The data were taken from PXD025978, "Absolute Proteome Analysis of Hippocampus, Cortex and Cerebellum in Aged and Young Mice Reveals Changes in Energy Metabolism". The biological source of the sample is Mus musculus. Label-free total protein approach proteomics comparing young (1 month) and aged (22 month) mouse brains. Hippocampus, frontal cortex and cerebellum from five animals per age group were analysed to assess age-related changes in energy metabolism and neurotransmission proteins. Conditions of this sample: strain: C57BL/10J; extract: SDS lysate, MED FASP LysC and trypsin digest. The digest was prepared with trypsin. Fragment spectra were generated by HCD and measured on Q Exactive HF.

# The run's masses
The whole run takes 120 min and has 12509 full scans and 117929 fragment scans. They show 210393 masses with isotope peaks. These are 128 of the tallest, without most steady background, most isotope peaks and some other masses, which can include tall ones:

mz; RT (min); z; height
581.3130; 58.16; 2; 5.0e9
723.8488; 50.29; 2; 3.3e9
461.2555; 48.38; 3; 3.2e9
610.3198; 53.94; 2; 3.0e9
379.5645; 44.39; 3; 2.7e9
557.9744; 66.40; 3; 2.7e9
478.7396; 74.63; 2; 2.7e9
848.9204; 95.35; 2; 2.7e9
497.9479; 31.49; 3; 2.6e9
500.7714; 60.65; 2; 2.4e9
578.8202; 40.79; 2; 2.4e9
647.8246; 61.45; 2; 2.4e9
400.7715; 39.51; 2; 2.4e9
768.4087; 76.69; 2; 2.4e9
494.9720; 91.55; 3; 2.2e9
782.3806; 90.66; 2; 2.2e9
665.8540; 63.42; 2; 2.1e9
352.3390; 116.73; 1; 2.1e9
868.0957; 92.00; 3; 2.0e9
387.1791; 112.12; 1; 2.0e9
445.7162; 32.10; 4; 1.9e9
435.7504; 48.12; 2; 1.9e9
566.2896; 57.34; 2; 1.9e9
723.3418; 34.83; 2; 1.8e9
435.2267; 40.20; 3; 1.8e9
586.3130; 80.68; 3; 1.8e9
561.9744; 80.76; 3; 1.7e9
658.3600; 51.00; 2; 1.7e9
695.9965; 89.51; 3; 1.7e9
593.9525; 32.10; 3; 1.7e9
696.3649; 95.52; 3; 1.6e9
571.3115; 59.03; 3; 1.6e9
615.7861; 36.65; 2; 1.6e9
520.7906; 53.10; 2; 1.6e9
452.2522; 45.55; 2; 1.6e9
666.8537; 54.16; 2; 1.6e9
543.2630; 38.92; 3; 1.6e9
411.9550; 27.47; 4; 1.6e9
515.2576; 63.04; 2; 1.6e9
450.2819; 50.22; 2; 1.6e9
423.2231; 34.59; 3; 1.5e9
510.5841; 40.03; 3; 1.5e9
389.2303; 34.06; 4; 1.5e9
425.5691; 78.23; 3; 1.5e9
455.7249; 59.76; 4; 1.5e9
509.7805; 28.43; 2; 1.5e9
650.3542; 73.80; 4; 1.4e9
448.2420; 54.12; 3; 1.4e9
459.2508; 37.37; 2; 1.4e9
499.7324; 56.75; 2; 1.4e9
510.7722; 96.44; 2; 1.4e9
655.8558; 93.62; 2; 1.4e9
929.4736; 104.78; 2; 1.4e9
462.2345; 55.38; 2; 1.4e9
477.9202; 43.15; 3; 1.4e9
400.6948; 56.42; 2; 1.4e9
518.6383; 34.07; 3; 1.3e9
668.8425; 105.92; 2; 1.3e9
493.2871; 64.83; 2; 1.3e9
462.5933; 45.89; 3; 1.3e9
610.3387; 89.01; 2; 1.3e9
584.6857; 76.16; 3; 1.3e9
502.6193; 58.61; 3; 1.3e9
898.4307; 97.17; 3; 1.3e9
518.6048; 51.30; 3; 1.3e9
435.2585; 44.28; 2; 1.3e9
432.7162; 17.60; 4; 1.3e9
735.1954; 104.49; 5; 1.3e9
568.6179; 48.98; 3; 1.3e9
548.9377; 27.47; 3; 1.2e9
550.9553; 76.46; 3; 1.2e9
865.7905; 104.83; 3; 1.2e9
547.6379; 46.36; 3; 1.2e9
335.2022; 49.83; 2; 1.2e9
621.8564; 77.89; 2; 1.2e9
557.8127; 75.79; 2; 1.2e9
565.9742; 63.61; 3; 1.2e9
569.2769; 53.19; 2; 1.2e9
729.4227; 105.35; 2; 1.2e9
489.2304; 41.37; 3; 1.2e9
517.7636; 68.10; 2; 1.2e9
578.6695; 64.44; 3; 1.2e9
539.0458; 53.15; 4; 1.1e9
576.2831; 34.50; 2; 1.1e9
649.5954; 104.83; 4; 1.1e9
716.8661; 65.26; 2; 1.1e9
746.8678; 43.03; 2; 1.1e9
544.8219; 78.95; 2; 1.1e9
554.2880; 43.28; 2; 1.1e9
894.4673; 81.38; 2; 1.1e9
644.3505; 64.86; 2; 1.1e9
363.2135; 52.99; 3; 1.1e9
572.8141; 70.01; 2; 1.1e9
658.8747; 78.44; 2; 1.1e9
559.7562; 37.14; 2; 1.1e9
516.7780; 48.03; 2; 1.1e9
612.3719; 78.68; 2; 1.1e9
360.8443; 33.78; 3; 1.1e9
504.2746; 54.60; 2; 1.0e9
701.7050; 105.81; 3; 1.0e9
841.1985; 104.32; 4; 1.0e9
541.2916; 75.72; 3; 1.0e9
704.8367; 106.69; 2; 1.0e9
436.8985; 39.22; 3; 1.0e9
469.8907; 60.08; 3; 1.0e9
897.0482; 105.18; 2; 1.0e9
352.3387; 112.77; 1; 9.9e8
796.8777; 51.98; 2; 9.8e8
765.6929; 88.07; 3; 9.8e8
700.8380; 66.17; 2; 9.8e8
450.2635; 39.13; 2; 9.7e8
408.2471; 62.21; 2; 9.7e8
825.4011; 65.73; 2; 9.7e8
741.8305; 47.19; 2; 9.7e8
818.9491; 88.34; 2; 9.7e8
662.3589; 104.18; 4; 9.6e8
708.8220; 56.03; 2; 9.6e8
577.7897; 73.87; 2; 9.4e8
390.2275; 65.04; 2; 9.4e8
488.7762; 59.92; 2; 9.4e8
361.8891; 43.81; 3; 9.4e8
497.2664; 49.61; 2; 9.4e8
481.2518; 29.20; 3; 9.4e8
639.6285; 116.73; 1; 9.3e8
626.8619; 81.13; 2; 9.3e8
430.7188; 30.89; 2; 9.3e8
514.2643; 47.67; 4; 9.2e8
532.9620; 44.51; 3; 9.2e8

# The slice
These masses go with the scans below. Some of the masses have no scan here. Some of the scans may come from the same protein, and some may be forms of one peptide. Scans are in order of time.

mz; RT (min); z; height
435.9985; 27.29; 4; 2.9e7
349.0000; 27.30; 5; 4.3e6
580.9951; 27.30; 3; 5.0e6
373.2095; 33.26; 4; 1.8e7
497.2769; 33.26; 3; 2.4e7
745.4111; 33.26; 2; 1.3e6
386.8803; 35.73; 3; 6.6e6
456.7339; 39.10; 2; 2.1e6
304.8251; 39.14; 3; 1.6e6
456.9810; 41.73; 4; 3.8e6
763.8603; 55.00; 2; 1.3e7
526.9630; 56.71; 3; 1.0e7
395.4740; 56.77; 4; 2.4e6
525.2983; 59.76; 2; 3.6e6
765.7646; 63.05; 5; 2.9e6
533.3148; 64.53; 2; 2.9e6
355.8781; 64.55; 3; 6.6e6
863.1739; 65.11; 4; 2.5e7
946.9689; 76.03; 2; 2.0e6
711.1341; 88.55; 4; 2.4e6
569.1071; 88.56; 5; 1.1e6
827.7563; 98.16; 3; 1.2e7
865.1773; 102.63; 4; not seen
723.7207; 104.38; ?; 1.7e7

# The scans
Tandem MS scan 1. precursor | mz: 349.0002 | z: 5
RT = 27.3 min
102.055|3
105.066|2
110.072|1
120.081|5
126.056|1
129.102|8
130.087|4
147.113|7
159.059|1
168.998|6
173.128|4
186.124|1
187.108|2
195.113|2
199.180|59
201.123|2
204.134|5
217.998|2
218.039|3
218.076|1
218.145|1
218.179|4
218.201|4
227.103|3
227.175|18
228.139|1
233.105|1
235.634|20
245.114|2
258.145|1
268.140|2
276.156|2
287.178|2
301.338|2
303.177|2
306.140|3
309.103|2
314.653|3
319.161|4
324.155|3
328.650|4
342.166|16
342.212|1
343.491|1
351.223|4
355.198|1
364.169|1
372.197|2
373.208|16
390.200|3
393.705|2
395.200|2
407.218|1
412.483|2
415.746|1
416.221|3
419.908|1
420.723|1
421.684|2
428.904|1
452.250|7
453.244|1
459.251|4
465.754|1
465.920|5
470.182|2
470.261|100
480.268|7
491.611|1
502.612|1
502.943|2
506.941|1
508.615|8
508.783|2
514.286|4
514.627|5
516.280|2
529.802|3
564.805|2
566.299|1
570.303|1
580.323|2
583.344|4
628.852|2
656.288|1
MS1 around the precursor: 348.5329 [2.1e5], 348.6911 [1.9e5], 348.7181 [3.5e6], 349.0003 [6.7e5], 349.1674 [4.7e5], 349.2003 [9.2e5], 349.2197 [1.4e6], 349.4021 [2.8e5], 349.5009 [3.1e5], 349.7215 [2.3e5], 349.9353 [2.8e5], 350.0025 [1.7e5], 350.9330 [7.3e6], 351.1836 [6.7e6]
Annotation: 147.113 y1 +K, 351.223 y5^2, 415.746 y6^2 +E, 480.268 y7^2 +E, 529.802 y8^2 +V, 580.323 y9^2 +T, 628.852 y10^2 +P, 514.286 y12^3 +QR, 201.123 b2 +LS, 129.102 y1-H2O, 130.087 y1-NH3, 173.128 a2, 102.055 immonium E
Top hit: LSQRPTVEELRERK 90%

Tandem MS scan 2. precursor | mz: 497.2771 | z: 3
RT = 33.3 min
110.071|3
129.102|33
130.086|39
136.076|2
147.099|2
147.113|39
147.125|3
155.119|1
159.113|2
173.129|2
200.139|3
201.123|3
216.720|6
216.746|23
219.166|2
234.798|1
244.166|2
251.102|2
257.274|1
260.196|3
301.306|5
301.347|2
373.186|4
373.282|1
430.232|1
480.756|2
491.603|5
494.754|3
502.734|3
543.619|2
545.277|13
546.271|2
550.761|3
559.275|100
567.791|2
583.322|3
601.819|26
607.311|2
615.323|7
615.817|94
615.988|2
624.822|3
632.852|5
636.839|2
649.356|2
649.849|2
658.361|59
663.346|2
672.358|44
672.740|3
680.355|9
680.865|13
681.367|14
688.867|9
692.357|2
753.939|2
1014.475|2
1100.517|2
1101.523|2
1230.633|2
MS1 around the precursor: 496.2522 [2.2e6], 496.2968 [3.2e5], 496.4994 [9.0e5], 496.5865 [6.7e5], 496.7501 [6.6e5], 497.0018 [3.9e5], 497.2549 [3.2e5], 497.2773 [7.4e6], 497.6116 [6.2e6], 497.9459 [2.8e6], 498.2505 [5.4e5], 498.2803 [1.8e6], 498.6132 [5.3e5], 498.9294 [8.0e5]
Annotation: 147.113 y1 +K, 260.196 y2 +I, 373.282 y3 +L, 688.867 y11^2, 201.123 b2 +IS, 430.232 b7^2, 494.754 b8^2 +E, 559.275 b9^2 +E, 1230.633 b10 +L, 615.817 b10^2, 672.358 b11^2 +I, 129.102 y1-H2O, 130.086 y1-NH3, 636.839 y10-NH3^2, 680.355 y11-NH3^2, 1100.517 b9-NH3, 550.761 b9-NH3^2, 173.129 a2, 491.603 precursor-NH3^3, 373.186 int. SRE, 1101.523 b9-NH3 M+1
Top hit: ISMRQSREELIK 99%

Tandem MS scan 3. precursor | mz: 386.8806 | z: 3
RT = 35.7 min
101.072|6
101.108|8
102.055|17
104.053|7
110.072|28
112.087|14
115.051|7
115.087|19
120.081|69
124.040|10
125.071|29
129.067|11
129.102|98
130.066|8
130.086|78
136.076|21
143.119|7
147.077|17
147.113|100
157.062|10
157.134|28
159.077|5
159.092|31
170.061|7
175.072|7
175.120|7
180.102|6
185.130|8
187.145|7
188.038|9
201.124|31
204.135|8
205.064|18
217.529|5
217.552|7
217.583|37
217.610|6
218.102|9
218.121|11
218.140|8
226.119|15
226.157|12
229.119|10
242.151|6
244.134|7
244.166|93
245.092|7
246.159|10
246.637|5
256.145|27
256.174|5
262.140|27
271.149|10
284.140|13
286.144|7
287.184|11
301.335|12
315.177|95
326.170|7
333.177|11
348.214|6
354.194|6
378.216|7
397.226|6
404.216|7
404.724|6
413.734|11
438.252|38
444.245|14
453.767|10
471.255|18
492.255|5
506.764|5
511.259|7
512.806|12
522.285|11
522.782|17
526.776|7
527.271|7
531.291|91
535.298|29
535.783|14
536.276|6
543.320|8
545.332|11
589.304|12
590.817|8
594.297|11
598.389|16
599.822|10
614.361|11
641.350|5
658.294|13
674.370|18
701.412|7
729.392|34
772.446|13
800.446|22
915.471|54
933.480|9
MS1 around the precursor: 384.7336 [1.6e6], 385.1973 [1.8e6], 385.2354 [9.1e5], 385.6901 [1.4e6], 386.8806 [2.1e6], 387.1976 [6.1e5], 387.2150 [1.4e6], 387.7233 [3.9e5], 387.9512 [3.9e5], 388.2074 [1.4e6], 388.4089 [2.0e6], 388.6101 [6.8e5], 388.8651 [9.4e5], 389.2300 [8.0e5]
Annotation: 147.113 y1 +K, 262.140 y2 +D, 333.177 y3 +A, 404.216 y4 +A, 438.252 y8^2, 531.291 y9^2 +W, 284.140 b2 +PW, 271.149 b4^2 +TR, 378.216 b6^2 +LT, 413.734 b7^2 +A, 506.764 b9^2 +AD, 129.102 y1-H2O, 130.086 y1-NH3, 522.285 y9-H2O^2, 522.782 y9-NH3^2, 404.724 b7-H2O^2, 256.145 a2, 101.108 immonium K, 112.087 immonium R-NH3, 159.092 immonium W
Top hit: PWTRLTAADK 99%

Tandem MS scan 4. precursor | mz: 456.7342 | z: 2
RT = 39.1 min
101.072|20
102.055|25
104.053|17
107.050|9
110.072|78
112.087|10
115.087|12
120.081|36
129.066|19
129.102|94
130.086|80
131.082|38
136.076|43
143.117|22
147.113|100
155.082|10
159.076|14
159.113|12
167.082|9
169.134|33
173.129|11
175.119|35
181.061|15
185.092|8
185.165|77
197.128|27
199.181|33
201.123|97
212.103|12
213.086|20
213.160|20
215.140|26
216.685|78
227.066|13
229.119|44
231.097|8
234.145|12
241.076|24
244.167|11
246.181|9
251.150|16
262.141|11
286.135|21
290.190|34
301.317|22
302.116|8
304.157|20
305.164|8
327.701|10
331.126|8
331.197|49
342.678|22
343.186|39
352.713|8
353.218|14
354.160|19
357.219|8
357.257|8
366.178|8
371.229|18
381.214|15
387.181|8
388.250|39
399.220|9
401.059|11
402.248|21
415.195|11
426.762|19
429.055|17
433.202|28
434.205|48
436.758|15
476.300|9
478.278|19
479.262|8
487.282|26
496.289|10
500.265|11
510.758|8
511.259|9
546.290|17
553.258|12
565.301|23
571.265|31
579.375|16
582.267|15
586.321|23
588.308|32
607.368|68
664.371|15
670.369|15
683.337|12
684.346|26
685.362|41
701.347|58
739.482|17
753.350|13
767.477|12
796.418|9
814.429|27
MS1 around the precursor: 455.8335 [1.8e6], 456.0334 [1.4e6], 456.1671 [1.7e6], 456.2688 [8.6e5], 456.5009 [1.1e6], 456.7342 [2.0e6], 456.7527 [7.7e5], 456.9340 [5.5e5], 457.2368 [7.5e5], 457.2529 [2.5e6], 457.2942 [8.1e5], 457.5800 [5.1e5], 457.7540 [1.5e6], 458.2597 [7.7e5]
Annotation: 147.113 y1 +K, 234.145 y2 +S, 331.197 y3 +P, 434.205 y4 +C, 571.265 y5 +H, 286.135 y5^2, 684.346 y6 +L, 342.678 y6^2, 399.220 y7^2 +L, 229.119 b2 +DL, 479.262 b4 +LH, 582.267 b5 +C, 129.102 y1-H2O, 130.086 y1-NH3, 553.258 y5-H2O, 201.123 a2, 354.160 int. LHC, 110.072 immonium H
Top hit: DLLHCPSK 99%

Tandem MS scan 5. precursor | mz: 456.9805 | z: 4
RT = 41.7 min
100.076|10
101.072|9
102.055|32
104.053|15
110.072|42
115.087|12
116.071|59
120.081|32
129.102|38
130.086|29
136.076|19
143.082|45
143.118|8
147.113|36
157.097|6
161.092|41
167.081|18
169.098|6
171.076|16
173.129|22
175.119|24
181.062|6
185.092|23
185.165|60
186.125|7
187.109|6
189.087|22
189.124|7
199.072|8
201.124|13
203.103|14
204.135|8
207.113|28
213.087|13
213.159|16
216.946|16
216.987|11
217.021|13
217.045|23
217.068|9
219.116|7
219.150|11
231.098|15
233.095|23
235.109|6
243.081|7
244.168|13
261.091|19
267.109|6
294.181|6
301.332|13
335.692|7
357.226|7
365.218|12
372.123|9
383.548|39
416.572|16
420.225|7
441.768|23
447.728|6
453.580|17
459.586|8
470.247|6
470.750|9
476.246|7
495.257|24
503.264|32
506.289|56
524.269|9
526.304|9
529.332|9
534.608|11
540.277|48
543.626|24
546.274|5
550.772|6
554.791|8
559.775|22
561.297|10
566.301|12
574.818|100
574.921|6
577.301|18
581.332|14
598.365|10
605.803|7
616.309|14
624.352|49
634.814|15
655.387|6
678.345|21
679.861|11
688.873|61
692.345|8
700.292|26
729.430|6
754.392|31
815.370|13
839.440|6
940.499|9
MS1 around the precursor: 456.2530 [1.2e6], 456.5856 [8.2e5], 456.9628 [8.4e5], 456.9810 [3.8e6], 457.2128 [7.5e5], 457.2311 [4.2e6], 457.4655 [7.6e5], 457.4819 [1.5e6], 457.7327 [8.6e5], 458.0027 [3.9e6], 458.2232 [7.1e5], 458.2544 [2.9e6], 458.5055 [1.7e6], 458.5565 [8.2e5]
Annotation: 175.119 y1 +R, 526.304 y4 +HLT, 441.768 y7^2 +LSR, 506.289 y8^2 +E, 574.818 y9^2 +H, 383.548 y9^3, 624.352 y10^2 +V, 416.572 y10^3, 688.873 y11^2 +E, 459.586 y11^3, 754.392 y12^2 +M, 503.264 y12^3, 546.274 y13^3 +E, 189.087 b2 +ST, 186.125 y3-H2O^2, 566.301 y9-NH3^2, 171.076 b2-H2O, 161.092 a2, 357.226 int. LSR, 102.055 immonium E, 104.053 immonium M, 110.072 immonium H
Top hit: STEMEVHELSRHLTR 99%

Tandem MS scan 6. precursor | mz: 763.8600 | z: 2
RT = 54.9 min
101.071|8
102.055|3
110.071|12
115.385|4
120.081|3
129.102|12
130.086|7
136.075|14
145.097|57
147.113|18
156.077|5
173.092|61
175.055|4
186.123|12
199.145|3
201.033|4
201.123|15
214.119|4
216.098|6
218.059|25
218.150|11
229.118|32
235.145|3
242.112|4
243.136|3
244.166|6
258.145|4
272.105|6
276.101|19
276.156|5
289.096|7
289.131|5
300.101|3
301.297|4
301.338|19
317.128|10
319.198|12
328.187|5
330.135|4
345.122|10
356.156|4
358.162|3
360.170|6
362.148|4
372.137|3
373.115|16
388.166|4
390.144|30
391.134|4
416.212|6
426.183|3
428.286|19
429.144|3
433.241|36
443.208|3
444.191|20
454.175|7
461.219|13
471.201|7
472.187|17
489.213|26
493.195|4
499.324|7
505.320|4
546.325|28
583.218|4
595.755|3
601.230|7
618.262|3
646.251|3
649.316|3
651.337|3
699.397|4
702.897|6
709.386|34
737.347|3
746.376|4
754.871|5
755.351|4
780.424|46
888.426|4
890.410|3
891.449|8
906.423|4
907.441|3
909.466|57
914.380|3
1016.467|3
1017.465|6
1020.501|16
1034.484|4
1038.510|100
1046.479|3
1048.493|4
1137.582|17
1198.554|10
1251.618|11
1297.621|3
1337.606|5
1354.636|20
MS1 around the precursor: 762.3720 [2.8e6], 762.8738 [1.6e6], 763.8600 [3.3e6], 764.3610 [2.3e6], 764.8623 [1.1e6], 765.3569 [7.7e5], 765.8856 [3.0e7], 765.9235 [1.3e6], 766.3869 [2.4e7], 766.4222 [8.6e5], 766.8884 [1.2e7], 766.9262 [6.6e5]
Annotation: 147.113 y1 +K, 218.150 y2 +A, 319.198 y3 +T, 433.241 y4 +N, 546.325 y5 +I, 709.386 y6 +Y, 780.424 y7 +A, 909.466 y8 +E, 1038.510 y9 +E, 1137.582 y10 +V, 1251.618 y11 +N, 1354.636 y12 +C, 173.092 b2 +TA, 276.101 b3 +C, 390.144 b4 +N, 489.213 b5 +V, 129.102 y1-H2O, 130.086 y1-NH3, 201.123 y2-NH3, 416.212 y4-NH3, 891.449 y8-H2O, 1020.501 y9-H2O, 1337.606 y12-NH3, 372.137 b4-H2O, 373.115 b4-NH3, 471.201 b5-H2O, 472.187 b5-NH3, 601.230 b6-NH3, 145.097 a2, 362.148 a4, 461.219 a5, 755.351 precursor-NH3^2, 175.055 int. AC, 186.123 int. NV-CO, 214.119 int. NV, 216.098 int. NT, 218.059 int. CN, 229.118 int. VE, 289.096 int. ACN, 317.128 int. CNV, 358.162 int. VEE, 388.166 int. ACNV, 493.195 int. EEAY, 102.055 immonium E, 136.075 immonium Y
Top hit: TACNVEEAYINTAK 99%

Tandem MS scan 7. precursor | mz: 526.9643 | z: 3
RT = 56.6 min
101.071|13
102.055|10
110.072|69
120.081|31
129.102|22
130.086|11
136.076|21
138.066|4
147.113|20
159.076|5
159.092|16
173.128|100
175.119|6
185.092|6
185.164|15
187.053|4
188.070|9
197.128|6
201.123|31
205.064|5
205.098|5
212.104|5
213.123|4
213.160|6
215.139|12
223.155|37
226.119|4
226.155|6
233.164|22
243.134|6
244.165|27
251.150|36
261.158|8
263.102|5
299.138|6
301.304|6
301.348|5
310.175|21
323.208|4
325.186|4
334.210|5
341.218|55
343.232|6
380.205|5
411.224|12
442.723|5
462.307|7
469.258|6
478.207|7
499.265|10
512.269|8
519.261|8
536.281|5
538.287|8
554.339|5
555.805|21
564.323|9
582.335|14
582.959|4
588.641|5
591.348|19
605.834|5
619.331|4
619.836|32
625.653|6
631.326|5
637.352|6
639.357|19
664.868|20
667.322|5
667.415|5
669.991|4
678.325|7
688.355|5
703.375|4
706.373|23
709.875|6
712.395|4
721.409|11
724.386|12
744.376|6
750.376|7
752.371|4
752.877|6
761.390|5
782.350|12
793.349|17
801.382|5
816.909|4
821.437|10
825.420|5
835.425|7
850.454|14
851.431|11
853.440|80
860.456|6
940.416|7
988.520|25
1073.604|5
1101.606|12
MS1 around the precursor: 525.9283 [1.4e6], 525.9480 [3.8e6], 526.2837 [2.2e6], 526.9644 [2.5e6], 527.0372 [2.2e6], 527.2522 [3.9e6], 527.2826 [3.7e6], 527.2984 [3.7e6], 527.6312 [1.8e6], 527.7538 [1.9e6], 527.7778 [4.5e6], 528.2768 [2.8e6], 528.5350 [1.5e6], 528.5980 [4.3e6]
Annotation: 147.113 y1 +K, 244.165 y2 +P, 341.218 y3 +P, 664.868 y11^2, 721.409 y12^2 +L, 251.150 b2 +HL, 442.723 b7^2, 499.265 b8^2 +L, 555.805 b9^2 +L, 619.836 b10^2 +Q, 129.102 y1-H2O, 130.086 y1-NH3, 226.155 y2-H2O, 323.208 y3-H2O, 582.335 y10-H2O^2, 380.205 b3-H2O, 223.155 a2, 101.071 immonium Q, 102.055 immonium E, 110.072 immonium H, 120.081 immonium F
Top hit: HLFENSRLLQPPK 99%
Likely also present: LFDSICNNK (2+, m/z 527.26): 261.158 b2, 478.207 y4, 678.325 y6, 793.349 b7, 940.416 y8

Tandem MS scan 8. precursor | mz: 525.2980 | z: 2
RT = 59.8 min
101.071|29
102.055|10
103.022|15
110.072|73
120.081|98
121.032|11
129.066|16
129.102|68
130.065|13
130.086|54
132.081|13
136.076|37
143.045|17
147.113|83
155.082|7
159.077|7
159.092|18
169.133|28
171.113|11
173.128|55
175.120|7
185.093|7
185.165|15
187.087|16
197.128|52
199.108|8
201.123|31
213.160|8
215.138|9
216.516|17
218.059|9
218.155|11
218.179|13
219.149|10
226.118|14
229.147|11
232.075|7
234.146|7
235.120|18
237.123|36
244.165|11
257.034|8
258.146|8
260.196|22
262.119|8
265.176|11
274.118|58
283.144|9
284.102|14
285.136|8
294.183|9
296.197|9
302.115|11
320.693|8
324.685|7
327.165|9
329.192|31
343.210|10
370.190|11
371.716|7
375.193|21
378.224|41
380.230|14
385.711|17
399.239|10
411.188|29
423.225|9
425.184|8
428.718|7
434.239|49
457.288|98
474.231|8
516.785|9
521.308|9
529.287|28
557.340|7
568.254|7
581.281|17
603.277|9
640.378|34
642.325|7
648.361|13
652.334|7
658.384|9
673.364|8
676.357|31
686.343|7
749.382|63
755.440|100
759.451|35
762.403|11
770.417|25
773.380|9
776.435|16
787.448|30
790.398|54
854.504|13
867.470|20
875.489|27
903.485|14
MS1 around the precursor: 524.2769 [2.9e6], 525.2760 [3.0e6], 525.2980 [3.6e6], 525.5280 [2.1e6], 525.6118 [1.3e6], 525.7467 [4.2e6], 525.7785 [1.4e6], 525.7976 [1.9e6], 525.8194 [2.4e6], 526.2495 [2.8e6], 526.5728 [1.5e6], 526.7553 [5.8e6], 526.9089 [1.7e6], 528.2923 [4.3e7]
Annotation: 147.113 y1 +K, 260.196 y2 +L, 521.308 y4 +FN, 343.210 b3 +RSV, 529.287 b4 +W, 676.357 b5 +F, 790.398 b6 +N, 903.485 b7 +L, 129.102 y1-H2O, 130.086 y1-NH3, 773.380 b6-NH3, 648.361 a5, 762.403 a6, 875.489 a7, 516.785 precursor-NH3^2, 120.081 immonium F, 159.092 immonium W
Top hit: RSVWFNLK 60%

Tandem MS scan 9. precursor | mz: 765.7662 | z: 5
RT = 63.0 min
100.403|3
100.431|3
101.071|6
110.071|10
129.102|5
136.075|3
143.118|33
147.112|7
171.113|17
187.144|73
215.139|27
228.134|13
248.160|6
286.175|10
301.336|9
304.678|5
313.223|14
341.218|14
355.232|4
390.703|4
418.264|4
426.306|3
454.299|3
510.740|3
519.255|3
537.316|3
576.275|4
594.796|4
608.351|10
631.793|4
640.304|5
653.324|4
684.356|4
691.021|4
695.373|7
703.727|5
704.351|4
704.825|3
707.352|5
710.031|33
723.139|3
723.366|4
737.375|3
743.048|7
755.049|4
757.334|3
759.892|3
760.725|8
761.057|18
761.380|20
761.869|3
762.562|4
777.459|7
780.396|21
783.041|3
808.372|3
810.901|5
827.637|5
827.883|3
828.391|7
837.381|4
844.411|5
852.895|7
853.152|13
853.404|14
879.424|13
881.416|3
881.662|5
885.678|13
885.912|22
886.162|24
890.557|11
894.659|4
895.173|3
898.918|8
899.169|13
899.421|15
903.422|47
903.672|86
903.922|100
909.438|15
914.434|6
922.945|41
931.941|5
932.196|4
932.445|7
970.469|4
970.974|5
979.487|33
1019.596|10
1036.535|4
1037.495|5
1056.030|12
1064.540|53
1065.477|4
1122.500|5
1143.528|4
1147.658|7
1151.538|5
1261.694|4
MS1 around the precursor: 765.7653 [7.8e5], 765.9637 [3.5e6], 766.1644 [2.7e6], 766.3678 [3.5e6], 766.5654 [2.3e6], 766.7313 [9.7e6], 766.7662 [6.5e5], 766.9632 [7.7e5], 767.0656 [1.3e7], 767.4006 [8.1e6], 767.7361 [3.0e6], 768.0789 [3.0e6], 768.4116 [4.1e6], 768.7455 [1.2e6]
Annotation: 147.112 y1 +K, 248.160 y2 +T, 418.264 y4 +GI, 707.352 y7 +SSD, 844.411 y8 +H, 594.796 y12^2, 783.041 y22^3, 215.139 b2 +TL, 286.175 b3 +A, 129.102 y1-H2O, 922.945 b16-NH3^2, 970.974 b17-H2O^2, 187.144 a2, 101.071 immonium Q, 110.071 immonium H, 136.075 immonium Y
Top hit: TLAMTMQRLESSEQRVPCSTSYHSSGLHSSDGITK 90%
Likely also present: AVGLISHVLEQNQEGDAAYRK (3+, m/z 766.73): 171.113 b2, 228.134 b3, 341.218 b4, 454.299 b5, 537.316 y4, 608.351 y5, 777.459 b8, 780.396 y7, 909.438 y8, 1037.495 y9, 1151.538 y10, 1261.694 b12

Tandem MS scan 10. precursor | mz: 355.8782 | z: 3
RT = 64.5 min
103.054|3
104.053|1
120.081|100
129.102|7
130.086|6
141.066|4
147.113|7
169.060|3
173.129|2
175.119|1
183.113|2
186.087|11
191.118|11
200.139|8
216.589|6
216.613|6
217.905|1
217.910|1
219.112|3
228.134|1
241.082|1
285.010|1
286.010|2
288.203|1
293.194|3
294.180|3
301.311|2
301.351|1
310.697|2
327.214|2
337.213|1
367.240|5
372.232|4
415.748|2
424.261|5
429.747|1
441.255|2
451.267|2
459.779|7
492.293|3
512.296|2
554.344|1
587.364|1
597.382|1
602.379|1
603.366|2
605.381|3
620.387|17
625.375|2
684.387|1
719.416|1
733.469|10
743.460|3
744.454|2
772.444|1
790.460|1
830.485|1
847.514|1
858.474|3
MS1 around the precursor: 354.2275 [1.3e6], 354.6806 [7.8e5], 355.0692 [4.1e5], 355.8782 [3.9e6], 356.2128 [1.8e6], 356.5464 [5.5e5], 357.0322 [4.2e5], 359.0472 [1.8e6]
Annotation: 147.113 y1 +K, 294.180 y2 +F, 620.387 y5 +GRI, 310.697 y5^2, 733.469 y6 +L, 367.240 y6^2, 847.514 y7 +N, 424.261 y7^2, 459.779 y8^2 +A, 219.112 b2 +FA, 772.444 b7, 129.102 y1-H2O, 130.086 y1-NH3, 603.366 y5-NH3, 830.485 y7-NH3, 415.748 y7-NH3^2, 451.267 y8-NH3^2, 191.118 a2, 744.454 a7, 186.087 int. AN, 200.139 int. NL-CO, 228.134 int. NL, 327.214 int. LGR, 441.255 int. NLGR, 120.081 immonium F
Top hit: FANLGRIFK 99%

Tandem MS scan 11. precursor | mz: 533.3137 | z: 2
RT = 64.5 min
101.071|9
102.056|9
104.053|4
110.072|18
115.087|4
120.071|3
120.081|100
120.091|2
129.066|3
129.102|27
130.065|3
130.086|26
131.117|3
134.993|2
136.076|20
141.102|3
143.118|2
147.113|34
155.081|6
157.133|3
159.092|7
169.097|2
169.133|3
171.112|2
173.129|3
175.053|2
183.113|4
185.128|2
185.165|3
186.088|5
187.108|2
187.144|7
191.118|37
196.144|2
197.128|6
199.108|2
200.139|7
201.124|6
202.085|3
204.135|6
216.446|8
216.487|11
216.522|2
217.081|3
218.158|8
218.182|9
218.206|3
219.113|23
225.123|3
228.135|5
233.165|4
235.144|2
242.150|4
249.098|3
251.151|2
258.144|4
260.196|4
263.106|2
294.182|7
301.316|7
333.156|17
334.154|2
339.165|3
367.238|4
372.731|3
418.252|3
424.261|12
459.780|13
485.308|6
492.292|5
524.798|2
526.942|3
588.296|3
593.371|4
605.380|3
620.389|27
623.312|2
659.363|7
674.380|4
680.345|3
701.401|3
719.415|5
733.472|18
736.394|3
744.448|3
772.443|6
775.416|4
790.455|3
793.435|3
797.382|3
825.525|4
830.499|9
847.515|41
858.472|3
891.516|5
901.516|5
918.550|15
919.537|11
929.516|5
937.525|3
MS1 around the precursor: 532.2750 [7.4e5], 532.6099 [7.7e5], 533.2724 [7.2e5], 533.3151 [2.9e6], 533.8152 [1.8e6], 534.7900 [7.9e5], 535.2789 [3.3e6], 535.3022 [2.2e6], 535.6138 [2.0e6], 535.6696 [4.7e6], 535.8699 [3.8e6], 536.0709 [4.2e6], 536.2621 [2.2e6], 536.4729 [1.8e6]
Same neutral mass as scan 10, in a different charge state and at about the same time. Recurring here: scan 10's y1, y2, y5, y6, y6^2, y7, y7^2 and y8^2.
Annotation: 147.113 y1 +K, 294.182 y2 +F, 620.389 y5 +GRI, 733.472 y6 +L, 367.238 y6^2, 847.515 y7 +N, 424.261 y7^2, 918.550 y8 +A, 459.780 y8^2, 219.113 b2 +FA, 333.156 b3 +N, 659.363 b6 +LGR, 772.443 b7 +I, 129.102 y1-H2O, 130.086 y1-NH3, 191.118 a2, 744.448 a7, 524.798 precursor-NH3^2, 143.118 int. LG-CO, 171.112 int. LG, 186.088 int. AN, 200.139 int. NL-CO, 228.135 int. NL, 120.081 immonium F
Top hit: FANLGRIFK 99%

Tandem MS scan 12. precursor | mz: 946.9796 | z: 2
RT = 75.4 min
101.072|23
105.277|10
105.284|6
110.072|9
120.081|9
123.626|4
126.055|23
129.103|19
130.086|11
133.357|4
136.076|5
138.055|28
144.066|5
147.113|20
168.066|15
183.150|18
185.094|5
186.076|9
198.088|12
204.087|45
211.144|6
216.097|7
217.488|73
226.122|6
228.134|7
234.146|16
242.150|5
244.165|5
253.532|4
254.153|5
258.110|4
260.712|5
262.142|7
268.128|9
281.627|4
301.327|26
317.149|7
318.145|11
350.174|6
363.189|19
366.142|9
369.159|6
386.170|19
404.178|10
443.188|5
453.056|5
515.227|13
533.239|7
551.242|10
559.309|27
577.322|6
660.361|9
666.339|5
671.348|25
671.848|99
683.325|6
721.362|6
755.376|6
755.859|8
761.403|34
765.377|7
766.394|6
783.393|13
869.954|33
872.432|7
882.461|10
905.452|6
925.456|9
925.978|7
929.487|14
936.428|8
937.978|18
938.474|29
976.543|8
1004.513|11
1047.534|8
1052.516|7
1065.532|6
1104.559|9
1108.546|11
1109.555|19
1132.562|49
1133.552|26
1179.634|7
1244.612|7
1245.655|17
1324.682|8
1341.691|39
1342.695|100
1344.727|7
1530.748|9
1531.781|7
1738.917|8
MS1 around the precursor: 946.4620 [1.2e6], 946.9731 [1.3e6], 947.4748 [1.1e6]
Annotation: 147.113 y1 +K, 262.142 y2 +D, 363.189 y3 +T, 577.322 y5 +TL, 761.403 y7 +PS, 882.461 y16^2, 258.110 b3 +EAG, 1004.513 b9, 1132.562 b10 +Q, 129.103 y1-H2O, 130.086 y1-NH3, 559.309 y5-H2O, 872.432 y8-NH3, 1104.559 a10, 937.978 precursor-H2O^2, 938.474 precursor-NH3^2, 101.072 immonium Q, 120.081 immonium F
Top hit: EAGCRFINLQPSTLTDK 99%

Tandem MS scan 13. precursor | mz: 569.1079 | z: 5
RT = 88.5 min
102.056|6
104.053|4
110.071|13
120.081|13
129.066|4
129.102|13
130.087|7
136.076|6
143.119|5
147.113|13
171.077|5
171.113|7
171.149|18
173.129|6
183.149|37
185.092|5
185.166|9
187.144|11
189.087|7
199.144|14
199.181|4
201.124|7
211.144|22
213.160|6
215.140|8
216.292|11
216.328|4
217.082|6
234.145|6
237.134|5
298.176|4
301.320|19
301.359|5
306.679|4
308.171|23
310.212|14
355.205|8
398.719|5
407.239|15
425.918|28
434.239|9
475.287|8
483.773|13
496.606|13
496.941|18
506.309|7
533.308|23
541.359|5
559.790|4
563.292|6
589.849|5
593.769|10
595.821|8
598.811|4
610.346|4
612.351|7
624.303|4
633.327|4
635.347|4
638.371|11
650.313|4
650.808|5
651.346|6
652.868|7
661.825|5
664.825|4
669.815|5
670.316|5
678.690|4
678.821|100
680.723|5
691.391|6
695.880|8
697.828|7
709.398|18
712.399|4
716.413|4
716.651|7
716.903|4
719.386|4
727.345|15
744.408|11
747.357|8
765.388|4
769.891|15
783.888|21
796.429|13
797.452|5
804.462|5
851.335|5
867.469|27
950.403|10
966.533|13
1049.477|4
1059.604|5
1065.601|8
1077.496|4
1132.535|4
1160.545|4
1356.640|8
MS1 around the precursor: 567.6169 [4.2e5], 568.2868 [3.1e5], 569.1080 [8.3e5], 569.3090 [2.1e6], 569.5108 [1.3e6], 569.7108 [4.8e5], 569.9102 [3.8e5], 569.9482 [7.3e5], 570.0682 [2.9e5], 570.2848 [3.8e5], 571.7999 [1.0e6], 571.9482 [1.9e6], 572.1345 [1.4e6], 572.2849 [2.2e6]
Annotation: 147.113 y1 +K, 234.145 y2 +S, 475.287 y5 +GAL, 612.351 y6 +H, 306.679 y6^2, 709.398 y7 +P, 355.205 y7^2, 237.134 y7^3, 796.429 y8 +S, 398.719 y8^2, 867.469 y9 +A, 434.239 y9^2, 966.533 y10 +V, 483.773 y10^2, 1065.601 y11 +V, 533.308 y11^2, 589.849 y12^2 +I, 638.371 y13^2 +P, 425.918 y13^3, 171.113 b2 +GL, 308.171 b3 +H, 407.239 b4 +V, 506.309 b5 +V, 635.347 b6 +E, 598.811 b10^2, 650.313 b11^2 +C, 1356.640 b12 +G, 678.821 b12^2, 727.345 b13^2 +P, 783.888 b14^2 +L, 129.102 y1-H2O, 130.087 y1-NH3, 201.124 y4-NH3^2, 691.391 y7-H2O, 669.815 b12-H2O^2, 670.316 b12-NH3^2, 143.119 a2, 129.066 int. GA, 171.149 int. VV-CO, 183.149 int. PL-CO, 185.092 int. SP, 185.166 int. IV-CO, 199.144 int. VV, 211.144 int. PL, 213.160 int. IV, 310.212 int. PIV, 563.292 int. PHGALS, 102.056 immonium E, 110.071 immonium H, 120.081 immonium F
Top hit: GLHVVEFREECGPLPIVVASPHGALSK 99%

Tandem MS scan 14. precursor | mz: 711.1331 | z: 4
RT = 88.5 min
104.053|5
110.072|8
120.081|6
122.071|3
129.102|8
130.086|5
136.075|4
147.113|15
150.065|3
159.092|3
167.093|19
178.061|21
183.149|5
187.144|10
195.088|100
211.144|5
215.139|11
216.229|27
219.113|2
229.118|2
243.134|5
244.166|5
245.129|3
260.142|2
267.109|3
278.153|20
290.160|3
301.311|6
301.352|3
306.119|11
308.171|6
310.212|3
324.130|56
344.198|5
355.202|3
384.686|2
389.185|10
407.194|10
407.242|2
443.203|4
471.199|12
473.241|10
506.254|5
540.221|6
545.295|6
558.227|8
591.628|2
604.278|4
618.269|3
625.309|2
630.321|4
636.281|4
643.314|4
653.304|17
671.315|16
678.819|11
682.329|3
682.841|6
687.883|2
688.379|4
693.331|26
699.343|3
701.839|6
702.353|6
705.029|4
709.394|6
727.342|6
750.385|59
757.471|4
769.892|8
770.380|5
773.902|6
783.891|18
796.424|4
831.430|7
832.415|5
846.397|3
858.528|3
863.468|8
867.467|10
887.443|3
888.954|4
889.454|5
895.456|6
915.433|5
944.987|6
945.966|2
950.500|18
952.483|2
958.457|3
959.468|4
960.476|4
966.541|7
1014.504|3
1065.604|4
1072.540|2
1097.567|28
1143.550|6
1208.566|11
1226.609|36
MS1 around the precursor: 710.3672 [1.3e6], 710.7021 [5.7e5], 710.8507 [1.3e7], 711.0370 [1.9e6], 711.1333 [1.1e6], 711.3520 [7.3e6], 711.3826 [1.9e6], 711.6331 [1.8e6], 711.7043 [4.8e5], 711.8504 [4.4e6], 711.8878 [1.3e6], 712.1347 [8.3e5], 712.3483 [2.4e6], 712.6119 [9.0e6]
The same neutral mass as scan 13, at another charge and at about the same time. The peaks in common include scan 13's b14^2, y1, y7, y7^2, y8, y9, y10 and y11.
Annotation: 147.113 y1 +K, 709.394 y7, 355.202 y7^2, 796.424 y8 +S, 867.467 y9 +A, 966.541 y10 +V, 1065.604 y11 +V, 952.483 y19^2, 308.171 b3 +GLH, 407.242 b4 +V, 678.819 b12^2, 727.342 b13^2 +P, 783.891 b14^2 +L, 832.415 b15^2 +P, 888.954 b16^2 +I, 129.102 y1-H2O, 130.086 y1-NH3, 290.160 b3-H2O, 110.072 immonium H, 120.081 immonium F, 889.454 b16^2 M+1
Top hit: GLHVVEFREECGPLPIVVASPHGALSK 85%; GHLVVEFREECGPLPIVVASPHGALSK 5%
These differ by one swap of neighbours.
Likely also present: GHEFSIPFVEMK (2+, m/z 710.85): 195.088 b2, 278.153 y2, 324.130 b3, 407.194 y3, 471.199 b4, 558.227 b5, 671.315 b6, 750.385 y6, 863.468 y7, 915.433 b8, 950.500 y8, 1014.504 b9, 1097.567 y9, 1143.550 b10, 1226.609 y10

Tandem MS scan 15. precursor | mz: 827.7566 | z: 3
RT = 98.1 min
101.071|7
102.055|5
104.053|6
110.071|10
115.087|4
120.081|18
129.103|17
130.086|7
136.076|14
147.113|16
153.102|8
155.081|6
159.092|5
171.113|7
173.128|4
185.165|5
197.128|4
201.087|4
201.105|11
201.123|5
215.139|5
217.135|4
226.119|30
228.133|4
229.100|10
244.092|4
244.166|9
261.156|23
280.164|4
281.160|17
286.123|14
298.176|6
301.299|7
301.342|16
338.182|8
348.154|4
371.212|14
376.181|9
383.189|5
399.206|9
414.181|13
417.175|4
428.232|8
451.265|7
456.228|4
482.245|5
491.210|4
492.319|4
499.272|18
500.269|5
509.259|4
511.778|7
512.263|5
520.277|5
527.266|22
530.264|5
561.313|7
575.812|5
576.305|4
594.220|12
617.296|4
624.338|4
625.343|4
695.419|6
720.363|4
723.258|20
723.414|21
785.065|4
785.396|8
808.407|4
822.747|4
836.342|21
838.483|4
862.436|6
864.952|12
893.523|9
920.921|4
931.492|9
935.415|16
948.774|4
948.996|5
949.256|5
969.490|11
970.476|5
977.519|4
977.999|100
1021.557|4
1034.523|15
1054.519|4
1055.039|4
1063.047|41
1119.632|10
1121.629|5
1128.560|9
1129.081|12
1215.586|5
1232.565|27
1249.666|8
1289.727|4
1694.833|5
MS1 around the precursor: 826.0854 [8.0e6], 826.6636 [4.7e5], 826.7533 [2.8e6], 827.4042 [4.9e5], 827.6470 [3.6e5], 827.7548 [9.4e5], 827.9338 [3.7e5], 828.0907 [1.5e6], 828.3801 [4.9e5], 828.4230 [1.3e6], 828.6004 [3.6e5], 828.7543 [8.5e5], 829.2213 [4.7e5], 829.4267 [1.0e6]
Annotation: 147.113 y1 +K, 261.156 y2 +N, 376.181 y3 +D, 491.210 y4 +D, 594.220 y5 +C, 723.258 y6 +E, 836.342 y7 +I, 935.415 y8 +V, 1232.565 y11 +PTV, 808.407 y14^2 +RQV, 864.952 y15^2 +I, 977.999 y17^2 +PE, 1034.523 y18^2 +L, 1063.047 y19^2 +G, 1128.560 y20^2 +M, 785.065 y21^3 +P, 226.119 b3 +AGP, 414.181 b5 +MG, 527.266 b6 +L, 511.778 b10^2, 575.812 b11^2 +Q, 1249.666 b12 +V, 625.343 b12^2, 129.103 y1-H2O, 130.086 y1-NH3, 969.490 y17-NH3^2, 1054.519 y19-NH3^2, 509.259 b6-H2O, 101.071 a2, 499.272 a6, 155.081 int. GP, 171.113 int. GL, 173.128 int. TV-CO, 197.128 int. VP, 201.105 int. PM-CO, 201.123 int. TV, 228.133 int. QV, 229.100 int. PM, 280.164 int. VPT-H2O, 286.123 int. GPM, 298.176 int. VPT, 399.206 int. PMGL, 723.414 int. PEIRQV, 102.055 immonium E, 104.053 immonium M, 785.396 y21^3 M+1
Top hit: AGPMGLPEIRQVPTVVIECDDNK 99%

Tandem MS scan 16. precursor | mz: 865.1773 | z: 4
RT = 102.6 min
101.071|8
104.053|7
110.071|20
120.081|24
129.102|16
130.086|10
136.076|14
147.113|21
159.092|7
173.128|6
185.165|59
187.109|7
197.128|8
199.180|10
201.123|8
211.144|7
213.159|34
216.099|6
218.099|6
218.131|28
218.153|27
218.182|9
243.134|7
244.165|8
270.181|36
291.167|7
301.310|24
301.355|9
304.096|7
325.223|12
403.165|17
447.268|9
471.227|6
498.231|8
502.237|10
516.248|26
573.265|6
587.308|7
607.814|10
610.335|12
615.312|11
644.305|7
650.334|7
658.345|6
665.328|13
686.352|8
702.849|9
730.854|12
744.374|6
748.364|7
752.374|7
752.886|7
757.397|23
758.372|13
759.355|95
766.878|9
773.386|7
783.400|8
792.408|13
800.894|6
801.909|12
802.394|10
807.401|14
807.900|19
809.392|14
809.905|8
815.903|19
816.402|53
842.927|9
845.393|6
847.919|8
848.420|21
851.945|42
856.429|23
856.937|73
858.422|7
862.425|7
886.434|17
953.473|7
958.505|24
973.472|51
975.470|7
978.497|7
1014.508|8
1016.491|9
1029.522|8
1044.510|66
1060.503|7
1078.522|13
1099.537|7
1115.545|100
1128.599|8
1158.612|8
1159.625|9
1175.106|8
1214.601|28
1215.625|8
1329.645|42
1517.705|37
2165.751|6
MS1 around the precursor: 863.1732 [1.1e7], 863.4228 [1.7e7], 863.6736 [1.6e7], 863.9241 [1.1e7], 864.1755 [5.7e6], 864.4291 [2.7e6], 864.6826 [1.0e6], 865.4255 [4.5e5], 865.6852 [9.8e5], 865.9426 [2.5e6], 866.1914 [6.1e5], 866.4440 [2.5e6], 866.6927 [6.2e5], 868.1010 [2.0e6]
Annotation: nothing assigned
Top hit: unassigned

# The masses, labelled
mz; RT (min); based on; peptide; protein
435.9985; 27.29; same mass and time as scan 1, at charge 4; LSQRPTVEELRERK; Phactr1
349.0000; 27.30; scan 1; LSQRPTVEELRERK; Phactr1
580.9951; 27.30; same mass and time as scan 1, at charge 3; LSQRPTVEELRERK; Phactr1
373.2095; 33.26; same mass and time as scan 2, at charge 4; ISMRQSREELIK; Phactr1
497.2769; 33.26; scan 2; ISMRQSREELIK; Phactr1
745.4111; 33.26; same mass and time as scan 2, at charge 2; ISMRQSREELIK; Phactr1
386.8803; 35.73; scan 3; PWTRLTAADK; Phactr1
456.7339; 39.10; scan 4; DLLHCPSK; Atg5
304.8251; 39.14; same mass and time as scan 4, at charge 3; DLLHCPSK; Atg5
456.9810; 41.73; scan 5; STEMEVHELSRHLTR; Phactr1
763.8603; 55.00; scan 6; TACNVEEAYINTAK; Rab2b
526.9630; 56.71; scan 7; HLFENSRLLQPPK; Atad1
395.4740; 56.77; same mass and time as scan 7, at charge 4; HLFENSRLLQPPK; Atad1
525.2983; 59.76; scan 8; RSVWFNLK (uncertain); Mrps5, if the peptide is right
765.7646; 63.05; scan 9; TLAMTMQRLESSEQRVPCSTSYHSSGLHSSDGITK; Phactr1
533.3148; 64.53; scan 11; FANLGRIFK; Phactr1
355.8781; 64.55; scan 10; FANLGRIFK; Phactr1
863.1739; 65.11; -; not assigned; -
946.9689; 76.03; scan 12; EAGCRFINLQPSTLTDK; Atad1
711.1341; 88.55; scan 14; GLHVVEFREECGPLPIVVASPHGALSK; Mrps5
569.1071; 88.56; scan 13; GLHVVEFREECGPLPIVVASPHGALSK; Mrps5
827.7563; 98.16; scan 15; AGPMGLPEIRQVPTVVIECDDNK; Phactr1
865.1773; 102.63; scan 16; not assigned; -
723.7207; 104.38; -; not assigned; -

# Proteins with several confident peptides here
- Scans 1, 2, 3, 5, 9, 10, 11 and 15: 7 peptides of Phosphatase and actin regulator 1 (Phactr1, Q2M3X8). These scans cover residues 113-121, 144-155, 319-376, 504-517, 541-550 and 562-576 of its 580 residues.
- Scans 7 and 12: 2 peptides of Outer mitochondrial transmembrane helix translocase (Atad1, Q9D5T0). These scans cover residues 115-127 and 149-165 of its 361 residues.